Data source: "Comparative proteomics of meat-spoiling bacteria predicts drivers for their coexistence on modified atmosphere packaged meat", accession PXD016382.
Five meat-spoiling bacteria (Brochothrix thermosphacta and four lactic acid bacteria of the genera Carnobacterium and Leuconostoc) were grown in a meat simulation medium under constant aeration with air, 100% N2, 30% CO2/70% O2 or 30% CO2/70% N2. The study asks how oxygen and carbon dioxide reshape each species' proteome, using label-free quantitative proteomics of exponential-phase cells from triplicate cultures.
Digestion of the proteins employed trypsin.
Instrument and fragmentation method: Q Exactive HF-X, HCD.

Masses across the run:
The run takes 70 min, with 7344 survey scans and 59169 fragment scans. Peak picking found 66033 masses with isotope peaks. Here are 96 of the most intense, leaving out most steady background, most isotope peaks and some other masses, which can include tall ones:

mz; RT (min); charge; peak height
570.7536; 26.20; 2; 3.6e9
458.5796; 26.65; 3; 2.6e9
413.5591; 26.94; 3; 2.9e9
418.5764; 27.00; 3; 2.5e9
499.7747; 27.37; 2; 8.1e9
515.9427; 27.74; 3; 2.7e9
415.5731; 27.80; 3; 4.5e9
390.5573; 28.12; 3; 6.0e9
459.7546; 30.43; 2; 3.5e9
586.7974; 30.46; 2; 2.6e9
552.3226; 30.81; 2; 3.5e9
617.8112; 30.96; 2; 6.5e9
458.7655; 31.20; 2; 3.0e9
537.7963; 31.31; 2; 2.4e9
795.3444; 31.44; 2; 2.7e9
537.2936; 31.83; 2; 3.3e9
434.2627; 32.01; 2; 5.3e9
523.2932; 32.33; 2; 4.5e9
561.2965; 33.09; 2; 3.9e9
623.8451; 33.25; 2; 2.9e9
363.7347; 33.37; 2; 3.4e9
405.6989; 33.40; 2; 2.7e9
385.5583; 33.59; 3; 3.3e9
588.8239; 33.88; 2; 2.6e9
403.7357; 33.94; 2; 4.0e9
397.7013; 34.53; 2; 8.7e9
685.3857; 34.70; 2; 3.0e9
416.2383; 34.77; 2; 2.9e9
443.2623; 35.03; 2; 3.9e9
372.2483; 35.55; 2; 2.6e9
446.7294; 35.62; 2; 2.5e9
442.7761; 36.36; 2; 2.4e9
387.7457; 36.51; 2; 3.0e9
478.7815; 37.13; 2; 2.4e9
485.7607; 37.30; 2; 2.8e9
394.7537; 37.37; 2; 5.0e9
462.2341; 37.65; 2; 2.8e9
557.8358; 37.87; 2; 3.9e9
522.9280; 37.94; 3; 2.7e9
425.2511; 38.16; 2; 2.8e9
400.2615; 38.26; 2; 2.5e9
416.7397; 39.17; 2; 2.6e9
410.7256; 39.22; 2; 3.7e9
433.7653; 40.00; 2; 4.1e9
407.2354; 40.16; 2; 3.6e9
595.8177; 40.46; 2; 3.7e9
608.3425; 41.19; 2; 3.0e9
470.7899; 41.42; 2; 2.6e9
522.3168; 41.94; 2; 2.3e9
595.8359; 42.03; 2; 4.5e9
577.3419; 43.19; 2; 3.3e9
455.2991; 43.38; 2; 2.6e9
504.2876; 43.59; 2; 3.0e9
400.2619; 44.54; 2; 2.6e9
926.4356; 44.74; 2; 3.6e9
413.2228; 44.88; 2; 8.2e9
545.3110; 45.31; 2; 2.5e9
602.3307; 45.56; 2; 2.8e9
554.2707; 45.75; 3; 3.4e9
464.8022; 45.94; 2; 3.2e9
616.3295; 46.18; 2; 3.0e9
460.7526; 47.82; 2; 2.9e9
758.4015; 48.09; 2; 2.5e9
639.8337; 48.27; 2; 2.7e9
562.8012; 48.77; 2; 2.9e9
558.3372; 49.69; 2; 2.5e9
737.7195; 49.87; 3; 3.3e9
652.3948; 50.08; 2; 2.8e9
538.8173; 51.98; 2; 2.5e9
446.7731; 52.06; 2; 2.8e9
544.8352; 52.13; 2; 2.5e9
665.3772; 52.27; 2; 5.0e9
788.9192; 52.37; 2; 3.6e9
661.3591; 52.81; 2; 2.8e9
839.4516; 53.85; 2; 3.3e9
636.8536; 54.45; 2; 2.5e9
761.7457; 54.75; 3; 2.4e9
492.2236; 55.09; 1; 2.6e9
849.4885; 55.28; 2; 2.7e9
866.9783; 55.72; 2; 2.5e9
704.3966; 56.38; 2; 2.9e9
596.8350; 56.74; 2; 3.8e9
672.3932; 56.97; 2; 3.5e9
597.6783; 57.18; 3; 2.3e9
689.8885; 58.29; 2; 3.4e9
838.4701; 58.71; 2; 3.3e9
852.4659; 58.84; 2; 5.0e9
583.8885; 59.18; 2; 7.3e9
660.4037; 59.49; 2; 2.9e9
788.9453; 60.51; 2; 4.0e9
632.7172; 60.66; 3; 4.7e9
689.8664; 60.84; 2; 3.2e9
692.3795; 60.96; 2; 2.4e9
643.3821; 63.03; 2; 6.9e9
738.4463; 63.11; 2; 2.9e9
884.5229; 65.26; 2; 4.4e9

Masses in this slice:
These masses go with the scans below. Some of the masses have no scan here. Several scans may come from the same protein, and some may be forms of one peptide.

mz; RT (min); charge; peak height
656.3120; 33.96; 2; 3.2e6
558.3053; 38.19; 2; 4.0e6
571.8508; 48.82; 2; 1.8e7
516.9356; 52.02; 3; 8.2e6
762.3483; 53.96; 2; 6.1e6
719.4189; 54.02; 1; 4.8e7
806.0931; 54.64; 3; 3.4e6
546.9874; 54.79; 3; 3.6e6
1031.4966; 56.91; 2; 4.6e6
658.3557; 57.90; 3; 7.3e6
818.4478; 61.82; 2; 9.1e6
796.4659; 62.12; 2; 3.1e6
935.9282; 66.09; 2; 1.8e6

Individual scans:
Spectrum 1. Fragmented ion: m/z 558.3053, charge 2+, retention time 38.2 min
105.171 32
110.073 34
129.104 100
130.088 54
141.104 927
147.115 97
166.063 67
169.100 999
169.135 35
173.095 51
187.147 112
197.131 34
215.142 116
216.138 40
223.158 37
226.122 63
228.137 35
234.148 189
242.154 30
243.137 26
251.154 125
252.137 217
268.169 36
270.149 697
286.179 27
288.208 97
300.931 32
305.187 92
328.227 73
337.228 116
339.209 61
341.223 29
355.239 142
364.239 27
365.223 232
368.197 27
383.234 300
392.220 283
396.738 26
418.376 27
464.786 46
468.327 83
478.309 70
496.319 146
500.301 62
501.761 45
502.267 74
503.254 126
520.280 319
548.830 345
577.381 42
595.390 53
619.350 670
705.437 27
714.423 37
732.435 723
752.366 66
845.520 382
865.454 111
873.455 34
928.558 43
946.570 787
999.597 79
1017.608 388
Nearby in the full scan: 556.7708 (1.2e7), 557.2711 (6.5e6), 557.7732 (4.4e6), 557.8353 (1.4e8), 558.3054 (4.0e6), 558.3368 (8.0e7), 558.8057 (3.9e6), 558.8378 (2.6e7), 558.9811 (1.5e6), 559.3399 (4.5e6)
Candidates: {"IHIYEGDLR": "very likely"}
Protein: tRNA1(Val) (Adenine(37)-N6)-methyltransferase (trmNF, A0A2X0R151)
Explained peaks: 288.208 y2; 752.366 y6; 865.454 y7; 501.761 y8++; 251.154 b2; 364.239 b3; 223.158 a2; 110.073 imm H

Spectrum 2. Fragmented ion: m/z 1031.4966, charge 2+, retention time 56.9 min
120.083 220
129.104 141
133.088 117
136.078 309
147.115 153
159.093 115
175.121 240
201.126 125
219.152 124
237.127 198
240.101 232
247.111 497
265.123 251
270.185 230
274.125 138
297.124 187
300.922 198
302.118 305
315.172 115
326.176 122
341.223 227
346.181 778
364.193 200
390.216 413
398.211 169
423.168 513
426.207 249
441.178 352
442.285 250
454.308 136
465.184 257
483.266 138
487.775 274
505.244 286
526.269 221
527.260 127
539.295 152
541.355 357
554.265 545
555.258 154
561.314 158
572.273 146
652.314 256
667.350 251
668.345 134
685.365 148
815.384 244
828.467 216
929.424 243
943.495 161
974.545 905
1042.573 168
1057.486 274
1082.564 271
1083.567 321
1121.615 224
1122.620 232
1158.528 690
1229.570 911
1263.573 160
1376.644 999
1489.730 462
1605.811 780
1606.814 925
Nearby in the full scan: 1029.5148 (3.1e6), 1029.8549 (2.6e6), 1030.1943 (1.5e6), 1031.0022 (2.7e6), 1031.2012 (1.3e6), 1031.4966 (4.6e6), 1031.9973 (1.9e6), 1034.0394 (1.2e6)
Candidates: {"EQGSGLLFATQNYFDTNR as its M+1 isotope": "very likely"}
Protein: LysR family transcriptional regulator (BTBSAS_50121, A0A1D2LPE4)
Explained peaks: 175.121 y1; 390.216 y3; 505.244 y4; 652.314 y5; 815.384 y6; 929.424 y7; 1057.486 y8; 1158.528 y9; 1229.570 y10; 1376.644 y11; 1489.730 y12; 572.273 b6; 685.365 b7; 240.101 b2-H2O; 297.124 b3-H2O; 441.178 b5-H2O; 554.265 b6-H2O; 667.350 b7-H2O; 315.172 internal-GSGL; 120.083 imm F; 136.078 imm Y

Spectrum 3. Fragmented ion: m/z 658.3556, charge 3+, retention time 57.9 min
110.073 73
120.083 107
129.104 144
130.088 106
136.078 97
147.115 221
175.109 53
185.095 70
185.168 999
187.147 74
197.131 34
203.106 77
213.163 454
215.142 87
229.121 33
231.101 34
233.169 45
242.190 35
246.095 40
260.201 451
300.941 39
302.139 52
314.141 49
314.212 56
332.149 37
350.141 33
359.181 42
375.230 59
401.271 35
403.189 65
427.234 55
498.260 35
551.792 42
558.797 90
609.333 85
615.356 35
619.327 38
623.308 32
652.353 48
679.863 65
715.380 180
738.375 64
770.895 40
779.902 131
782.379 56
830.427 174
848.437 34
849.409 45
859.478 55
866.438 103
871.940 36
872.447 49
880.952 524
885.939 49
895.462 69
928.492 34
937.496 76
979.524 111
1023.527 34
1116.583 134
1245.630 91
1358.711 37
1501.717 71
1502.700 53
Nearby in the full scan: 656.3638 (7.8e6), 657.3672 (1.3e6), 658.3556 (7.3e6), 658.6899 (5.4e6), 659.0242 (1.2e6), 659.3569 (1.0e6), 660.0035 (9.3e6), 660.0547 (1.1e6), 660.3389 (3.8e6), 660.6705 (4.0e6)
Candidates: {"VLTTEALEHIQESFDLK": "near certain"}
Protein: YlqD protein (ylqD, A0A1D2KR86)
Explained peaks: 147.115 y1; 260.201 y2; 375.230 y3; 609.333 y5; 738.375 y6; 866.438 y7; 979.524 y8; 1116.583 y9; 558.797 y9++; 1245.630 y10; 1358.711 y11; 679.863 y11++; 715.380 y12++; 779.902 y13++; 830.427 y14++; 880.952 y15++; 937.496 y16++; 213.163 b2; 314.212 b3; 129.104 y1-H2O; 130.088 y1-NH3; 242.190 y2-H2O; 849.409 y7-NH3; 770.895 y13-H2O++; 871.940 y15-H2O++; 928.492 y16-H2O++; 185.168 a2; 652.353 parent-H2O+++; 175.109 internal-TT-CO; 185.095 internal-TT-H2O; 187.147 internal-LT-CO; 197.131 internal-LT-H2O; 203.106 internal-TT; 215.142 internal-LT; 229.121 internal-DL; 231.101 internal-TE; 302.139 internal-TEA; 314.141 internal-TTE-H2O; 332.149 internal-TTE; 350.141 internal-SFD; 403.189 internal-TTEA; 110.073 imm H; 120.083 imm F; 872.447 y15-H2O++ isotope

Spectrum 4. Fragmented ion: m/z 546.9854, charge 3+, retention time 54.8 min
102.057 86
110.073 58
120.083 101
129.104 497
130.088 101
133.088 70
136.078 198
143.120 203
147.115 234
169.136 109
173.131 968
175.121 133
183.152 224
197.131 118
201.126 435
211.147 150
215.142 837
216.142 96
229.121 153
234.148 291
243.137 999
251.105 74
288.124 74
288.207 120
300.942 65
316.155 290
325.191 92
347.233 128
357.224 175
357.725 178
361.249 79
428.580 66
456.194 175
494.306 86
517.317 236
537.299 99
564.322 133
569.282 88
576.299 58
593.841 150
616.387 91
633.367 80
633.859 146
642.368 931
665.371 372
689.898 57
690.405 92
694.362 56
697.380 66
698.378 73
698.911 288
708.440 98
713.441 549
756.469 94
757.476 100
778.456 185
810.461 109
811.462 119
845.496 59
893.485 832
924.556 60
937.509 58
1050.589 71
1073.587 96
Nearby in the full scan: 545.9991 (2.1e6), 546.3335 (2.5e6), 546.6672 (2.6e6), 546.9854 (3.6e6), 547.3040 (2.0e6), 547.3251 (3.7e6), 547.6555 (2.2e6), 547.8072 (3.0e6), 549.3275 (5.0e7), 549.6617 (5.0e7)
Candidates: {"LELPLNNHTLFLSK": "near certain"}
Protein: YhaN AAA domain-containing protein (CNY62_03330, A0A1D2LVH4)
Explained peaks: 147.115 y1; 234.148 y2; 347.233 y3; 494.306 y4; 708.440 y6; 845.496 y7; 1073.587 y9; 537.299 y9++; 593.841 y10++; 642.368 y11++; 428.580 y11+++; 698.911 y12++; 243.137 b2; 129.104 y1-H2O; 130.088 y1-NH3; 633.367 y11-H2O++; 633.859 y11-NH3++; 564.322 b10-H2O++; 215.142 a2; 325.191 internal-PLN; 576.299 internal-PLNNH; 102.057 imm E; 110.073 imm H; 120.083 imm F
Probable co-eluting peptide: IKPGWDILPVQTIR/3 at m/z 546.00, with 175.121 y1; 288.207 y2; 517.317 y4; 616.387 y5; 697.380 b6; 713.441 y6; 810.461 b7

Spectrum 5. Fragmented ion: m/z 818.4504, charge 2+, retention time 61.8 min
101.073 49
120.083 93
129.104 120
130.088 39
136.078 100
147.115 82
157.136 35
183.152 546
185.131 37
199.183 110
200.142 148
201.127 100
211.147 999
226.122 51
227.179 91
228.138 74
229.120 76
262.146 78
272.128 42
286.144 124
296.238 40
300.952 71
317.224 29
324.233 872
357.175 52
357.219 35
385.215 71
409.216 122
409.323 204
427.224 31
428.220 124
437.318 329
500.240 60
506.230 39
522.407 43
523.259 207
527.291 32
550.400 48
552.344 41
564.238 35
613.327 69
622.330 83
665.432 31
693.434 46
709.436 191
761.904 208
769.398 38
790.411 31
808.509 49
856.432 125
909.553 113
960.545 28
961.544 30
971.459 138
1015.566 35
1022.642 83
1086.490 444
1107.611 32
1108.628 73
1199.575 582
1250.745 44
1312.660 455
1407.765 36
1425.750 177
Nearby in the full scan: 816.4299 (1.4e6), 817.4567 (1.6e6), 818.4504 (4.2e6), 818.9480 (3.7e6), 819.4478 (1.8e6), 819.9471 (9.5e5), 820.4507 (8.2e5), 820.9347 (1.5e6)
Candidates: {"LPIIIDDSFVNFDK": "near certain"}
Protein: YhaN AAA domain-containing protein (CNY62_03330, A0A1D2LVH4)
Explained peaks: 147.115 y1; 262.146 y2; 409.216 y3; 523.259 y4; 622.330 y5; 769.398 y6; 856.432 y7; 971.459 y8; 1086.490 y9; 1199.575 y10; 1312.660 y11; 1425.750 y12; 761.904 y13++; 211.147 b2; 324.233 b3; 437.318 b4; 550.400 b5; 665.432 b6; 129.104 y1-H2O; 130.088 y1-NH3; 506.230 y4-NH3; 183.152 a2; 296.238 a3; 409.323 a4; 522.407 a5; 199.183 internal-II-CO; 201.127 internal-ID-CO; 227.179 internal-II; 229.120 internal-ID; 552.344 internal-PIIID; 120.083 imm F

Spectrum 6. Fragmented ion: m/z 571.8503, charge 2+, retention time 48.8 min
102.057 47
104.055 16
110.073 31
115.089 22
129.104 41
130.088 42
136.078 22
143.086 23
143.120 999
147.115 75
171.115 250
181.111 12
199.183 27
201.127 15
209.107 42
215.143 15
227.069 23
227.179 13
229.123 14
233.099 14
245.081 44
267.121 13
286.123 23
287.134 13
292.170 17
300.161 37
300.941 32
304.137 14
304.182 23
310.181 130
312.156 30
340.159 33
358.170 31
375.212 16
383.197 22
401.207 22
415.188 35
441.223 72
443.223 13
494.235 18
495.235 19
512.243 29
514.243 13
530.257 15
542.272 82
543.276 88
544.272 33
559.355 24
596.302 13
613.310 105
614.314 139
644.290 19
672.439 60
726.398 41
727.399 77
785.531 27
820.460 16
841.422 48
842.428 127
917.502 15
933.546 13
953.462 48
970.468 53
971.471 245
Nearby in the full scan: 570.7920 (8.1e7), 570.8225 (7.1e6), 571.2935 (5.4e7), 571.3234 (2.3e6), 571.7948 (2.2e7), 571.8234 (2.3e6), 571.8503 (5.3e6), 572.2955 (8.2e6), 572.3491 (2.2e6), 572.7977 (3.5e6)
Candidates: {"AANTILVEAIK": "very likely"}
Protein: tRNA1(Val) (Adenine(37)-N6)-methyltransferase (trmNF, A0A2X0R151)
Explained peaks: 147.115 y1; 559.355 y5; 672.439 y6; 358.170 b4; 130.088 y1-NH3; 340.159 b4-H2O; 115.089 a2

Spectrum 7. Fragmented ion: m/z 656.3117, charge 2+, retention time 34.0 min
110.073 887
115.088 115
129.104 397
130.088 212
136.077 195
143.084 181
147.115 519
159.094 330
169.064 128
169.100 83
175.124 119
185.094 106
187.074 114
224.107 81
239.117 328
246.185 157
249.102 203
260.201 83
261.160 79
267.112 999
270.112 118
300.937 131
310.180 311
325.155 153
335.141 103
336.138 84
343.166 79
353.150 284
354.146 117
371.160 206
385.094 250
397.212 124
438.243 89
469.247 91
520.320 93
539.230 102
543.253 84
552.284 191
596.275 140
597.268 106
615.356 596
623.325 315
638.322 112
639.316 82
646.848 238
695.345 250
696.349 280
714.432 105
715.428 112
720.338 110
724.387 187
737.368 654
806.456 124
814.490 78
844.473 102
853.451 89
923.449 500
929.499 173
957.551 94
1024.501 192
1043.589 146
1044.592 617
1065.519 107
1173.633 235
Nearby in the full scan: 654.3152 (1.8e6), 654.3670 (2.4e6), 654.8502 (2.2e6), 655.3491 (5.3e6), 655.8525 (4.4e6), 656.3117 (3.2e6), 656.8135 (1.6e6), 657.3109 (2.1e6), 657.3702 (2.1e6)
Candidates: {"EGTTWNANQYK": "near certain"}
Protein: N-acetylmuramidase (CNY62_10145, A0A1D2KAA4)
Explained peaks: 147.115 y1; 310.180 y2; 438.243 y3; 552.284 y4; 623.325 y5; 737.368 y6; 923.449 y7; 1024.501 y8; 187.074 b2; 129.104 y1-H2O; 130.088 y1-NH3; 720.338 y6-NH3; 169.064 b2-H2O; 270.112 b3-H2O; 371.160 b4-H2O; 136.077 imm Y; 159.094 imm W
Probable co-eluting peptide: HESLEVPASNVK/2 at m/z 655.35, with 246.185 y2; 267.112 b2; 354.146 b3; 596.275 b5; 615.356 y6; 695.345 b6; 1043.589 y10

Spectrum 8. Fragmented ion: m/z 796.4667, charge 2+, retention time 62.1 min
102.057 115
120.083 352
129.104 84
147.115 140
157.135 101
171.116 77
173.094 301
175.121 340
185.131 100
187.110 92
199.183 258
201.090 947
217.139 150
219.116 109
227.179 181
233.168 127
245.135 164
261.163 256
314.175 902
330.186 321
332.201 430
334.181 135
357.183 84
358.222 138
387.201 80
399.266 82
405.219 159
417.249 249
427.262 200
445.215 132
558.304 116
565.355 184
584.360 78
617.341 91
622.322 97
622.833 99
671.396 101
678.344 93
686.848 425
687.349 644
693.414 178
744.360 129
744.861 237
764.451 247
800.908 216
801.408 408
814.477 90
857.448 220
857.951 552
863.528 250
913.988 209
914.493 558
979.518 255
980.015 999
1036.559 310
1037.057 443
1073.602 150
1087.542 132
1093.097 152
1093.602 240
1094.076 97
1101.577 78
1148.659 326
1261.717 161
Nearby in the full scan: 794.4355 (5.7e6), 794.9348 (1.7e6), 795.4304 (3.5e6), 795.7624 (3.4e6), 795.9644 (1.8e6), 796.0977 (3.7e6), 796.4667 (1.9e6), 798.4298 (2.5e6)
Candidates: unassigned

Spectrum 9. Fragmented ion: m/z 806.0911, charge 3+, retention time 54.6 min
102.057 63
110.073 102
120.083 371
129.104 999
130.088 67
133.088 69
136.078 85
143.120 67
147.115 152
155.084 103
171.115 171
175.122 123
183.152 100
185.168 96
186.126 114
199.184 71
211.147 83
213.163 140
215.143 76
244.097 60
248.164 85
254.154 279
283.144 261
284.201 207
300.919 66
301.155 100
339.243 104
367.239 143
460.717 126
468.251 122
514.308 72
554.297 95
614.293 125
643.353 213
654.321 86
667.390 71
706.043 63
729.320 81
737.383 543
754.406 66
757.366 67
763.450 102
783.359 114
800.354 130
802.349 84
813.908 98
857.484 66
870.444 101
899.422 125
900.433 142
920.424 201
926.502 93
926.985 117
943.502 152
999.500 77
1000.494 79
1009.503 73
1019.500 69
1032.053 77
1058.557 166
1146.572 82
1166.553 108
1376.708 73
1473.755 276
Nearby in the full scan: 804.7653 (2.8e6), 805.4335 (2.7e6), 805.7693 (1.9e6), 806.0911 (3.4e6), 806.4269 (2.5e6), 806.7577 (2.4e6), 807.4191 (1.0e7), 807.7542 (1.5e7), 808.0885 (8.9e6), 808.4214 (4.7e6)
Candidates: {"DGKPGVIFEPPIFVHEADGYTK": "near certain"}
Protein: tRNA1(Val) (Adenine(37)-N6)-methyltransferase (trmNF, A0A2X0R151)
Explained peaks: 147.115 y1; 248.164 y2; 468.251 y4; 654.321 y6; 783.359 y7; 920.424 y8; 460.717 y8++; 1019.500 y9; 1166.553 y10; 1376.708 y12; 1473.755 y13; 737.383 y13++; 1058.557 y19++; 706.043 y19+++; 301.155 b3; 554.297 b6; 667.390 b7; 943.502 b9; 129.104 y1-H2O; 130.088 y1-NH3; 283.144 b3-H2O; 244.097 internal-ADG; 254.154 internal-PGV; 367.239 internal-PGVI; 514.308 internal-PGVIF; 643.353 internal-PGVIFE; 102.057 imm E; 110.073 imm H; 120.083 imm F; 136.078 imm Y

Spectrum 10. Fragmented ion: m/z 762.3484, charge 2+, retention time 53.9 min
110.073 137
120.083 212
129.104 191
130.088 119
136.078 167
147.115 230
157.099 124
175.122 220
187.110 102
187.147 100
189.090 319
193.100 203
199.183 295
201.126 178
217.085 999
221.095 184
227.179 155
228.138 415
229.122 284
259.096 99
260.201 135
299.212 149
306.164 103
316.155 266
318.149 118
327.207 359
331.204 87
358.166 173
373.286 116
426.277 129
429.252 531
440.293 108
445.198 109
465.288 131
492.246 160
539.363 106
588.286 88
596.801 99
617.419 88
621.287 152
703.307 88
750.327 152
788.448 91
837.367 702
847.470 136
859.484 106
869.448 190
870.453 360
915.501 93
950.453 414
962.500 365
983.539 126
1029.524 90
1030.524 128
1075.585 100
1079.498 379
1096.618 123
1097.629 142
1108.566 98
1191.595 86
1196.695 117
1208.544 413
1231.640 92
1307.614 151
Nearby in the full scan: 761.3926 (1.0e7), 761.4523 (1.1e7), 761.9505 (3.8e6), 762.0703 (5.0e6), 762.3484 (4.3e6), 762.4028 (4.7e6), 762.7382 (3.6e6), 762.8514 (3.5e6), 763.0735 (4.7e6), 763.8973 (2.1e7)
Candidates: {"SEVEELSEEWMR": "near certain"}
Protein: YhaN AAA domain-containing protein (CNY62_03330, A0A1D2LVH4)
Explained peaks: 175.122 y1; 306.164 y2; 492.246 y3; 621.287 y4; 750.327 y5; 837.367 y6; 950.453 y7; 1079.498 y8; 1208.544 y9; 1307.614 y10; 217.085 b2; 316.155 b3; 445.198 b4; 189.090 a2; 358.166 internal-EVE
Probable co-eluting peptide: GVAVVIIPDDIPANK/2 at m/z 760.95, with 147.115 y1; 157.099 b2; 228.138 b3; 327.207 b4; 426.277 b5; 429.252 y4; 539.363 b6; 869.448 y8

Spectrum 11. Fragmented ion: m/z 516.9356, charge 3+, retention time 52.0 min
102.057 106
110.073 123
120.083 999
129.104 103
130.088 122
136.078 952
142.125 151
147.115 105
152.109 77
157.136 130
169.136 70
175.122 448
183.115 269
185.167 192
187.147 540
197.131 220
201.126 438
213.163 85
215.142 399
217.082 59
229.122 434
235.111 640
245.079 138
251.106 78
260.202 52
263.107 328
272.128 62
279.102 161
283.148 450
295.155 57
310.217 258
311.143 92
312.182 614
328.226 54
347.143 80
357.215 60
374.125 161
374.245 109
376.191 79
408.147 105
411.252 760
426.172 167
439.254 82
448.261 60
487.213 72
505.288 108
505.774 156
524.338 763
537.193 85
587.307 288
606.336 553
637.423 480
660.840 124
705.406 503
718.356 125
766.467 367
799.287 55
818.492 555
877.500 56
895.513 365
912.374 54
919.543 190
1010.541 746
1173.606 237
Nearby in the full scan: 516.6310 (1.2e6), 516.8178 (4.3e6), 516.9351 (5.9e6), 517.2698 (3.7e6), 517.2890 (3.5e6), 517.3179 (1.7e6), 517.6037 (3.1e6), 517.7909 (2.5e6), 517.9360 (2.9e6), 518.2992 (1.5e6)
Candidates: {"IDFYDEELLVHR": "near certain"}
Protein: YhaN AAA domain-containing protein (CNY62_03330, A0A1D2LVH4)
Explained peaks: 175.122 y1; 312.182 y2; 411.252 y3; 524.338 y4; 637.423 y5; 766.467 y6; 895.513 y7; 448.261 y7++; 1010.541 y8; 505.774 y8++; 1173.606 y9; 587.307 y9++; 660.840 y10++; 718.356 y11++; 229.122 b2; 376.191 b3; 912.374 b7; 295.155 y2-NH3; 877.500 y7-H2O; 439.254 y7-H2O++; 201.126 a2; 185.167 internal-LV-CO; 213.163 internal-LV; 235.111 internal-DF-CO; 245.079 internal-DE; 251.106 internal-YD-CO; 263.107 internal-DF; 279.102 internal-YD; 283.148 internal-FY-CO; 311.143 internal-FY; 374.125 internal-DEE; 408.147 internal-YDE; 426.172 internal-DFY; 487.213 internal-DEEL; 537.193 internal-YDEE; 102.057 imm E; 110.073 imm H; 120.083 imm F; 136.078 imm Y

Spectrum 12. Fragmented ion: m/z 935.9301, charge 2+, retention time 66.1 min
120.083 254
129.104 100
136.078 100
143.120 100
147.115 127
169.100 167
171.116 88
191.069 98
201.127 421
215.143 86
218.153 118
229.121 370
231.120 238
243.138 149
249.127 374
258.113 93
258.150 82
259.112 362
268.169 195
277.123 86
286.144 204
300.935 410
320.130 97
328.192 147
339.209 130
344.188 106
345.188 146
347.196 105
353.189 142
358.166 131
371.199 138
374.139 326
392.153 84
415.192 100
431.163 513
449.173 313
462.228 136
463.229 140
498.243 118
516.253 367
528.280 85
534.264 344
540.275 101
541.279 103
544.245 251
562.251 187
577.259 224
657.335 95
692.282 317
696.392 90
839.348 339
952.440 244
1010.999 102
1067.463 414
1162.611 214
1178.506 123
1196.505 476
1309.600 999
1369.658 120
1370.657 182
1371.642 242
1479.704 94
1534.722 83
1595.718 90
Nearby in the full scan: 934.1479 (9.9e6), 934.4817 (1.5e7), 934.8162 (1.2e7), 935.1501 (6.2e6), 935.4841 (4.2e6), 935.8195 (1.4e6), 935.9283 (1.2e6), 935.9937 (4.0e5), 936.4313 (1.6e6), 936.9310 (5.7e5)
Candidates: {"EFDGILEDLFDDDEAK": "near certain"}
Protein: KAP NTPase domain-containing protein (CNY62_10585, A0A291BZV5)
Explained peaks: 147.115 y1; 218.153 y2; 347.196 y3; 462.228 y4; 577.259 y5; 692.282 y6; 839.348 y7; 952.440 y8; 1067.463 y9; 1196.505 y10; 1309.600 y11; 1479.704 y13; 277.123 b2; 392.153 b3; 449.173 b4; 562.251 b5; 129.104 y1-H2O; 201.127 y2-NH3; 1178.506 y10-H2O; 259.112 b2-H2O; 374.139 b3-H2O; 431.163 b4-H2O; 544.245 b5-H2O; 657.335 b6-H2O; 249.127 a2; 534.264 a5; 143.120 internal-GI-CO; 171.116 internal-GI; 215.143 internal-LE-CO; 229.121 internal-DL; 243.138 internal-LE; 286.144 internal-DGI; 320.130 internal-FDG; 358.166 internal-LED; 120.083 imm F

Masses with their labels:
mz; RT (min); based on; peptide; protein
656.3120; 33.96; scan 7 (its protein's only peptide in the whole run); EGTTWNANQYK; N-acetylmuramidase (A0A1D2KAA4) (rests on one peptide)
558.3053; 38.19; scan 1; IHIYEGDLR; trmNF
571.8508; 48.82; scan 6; AANTILVEAIK; trmNF
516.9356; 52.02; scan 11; IDFYDEELLVHR; YhaN AAA domain-containing protein (A0A1D2LVH4)
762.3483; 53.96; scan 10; SEVEELSEEWMR; YhaN AAA domain-containing protein (A0A1D2LVH4)
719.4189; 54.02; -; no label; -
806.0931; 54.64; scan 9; DGKPGVIFEPPIFVHEADGYTK; trmNF
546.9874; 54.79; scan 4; LELPLNNHTLFLSK; YhaN AAA domain-containing protein (A0A1D2LVH4)
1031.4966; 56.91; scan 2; EQGSGLLFATQNYFDTNR as its M+1 isotope; LysR family transcriptional regulator (A0A1D2LPE4)
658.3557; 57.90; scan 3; VLTTEALEHIQESFDLK; ylqD
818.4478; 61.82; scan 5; LPIIIDDSFVNFDK; YhaN AAA domain-containing protein (A0A1D2LVH4)
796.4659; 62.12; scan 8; no label; -
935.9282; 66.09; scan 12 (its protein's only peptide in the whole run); EFDGILEDLFDDDEAK; KAP NTPase domain-containing protein (A0A291BZV5) (rests on one peptide)

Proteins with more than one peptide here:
- Scans 1, 6 and 9: 3 peptides of tRNA1(Val) (Adenine(37)-N6)-methyltransferase (trmNF, A0A2X0R151). These scans cover residues 98-106 and 205-237 of its 247 residues.
- Scans 4, 5, 10 and 11: 4 peptides of YhaN AAA domain-containing protein (CNY62_03330, A0A1D2LVH4). These scans cover residues 527-540, 750-761, 803-814 and 851-864 of its 909 residues.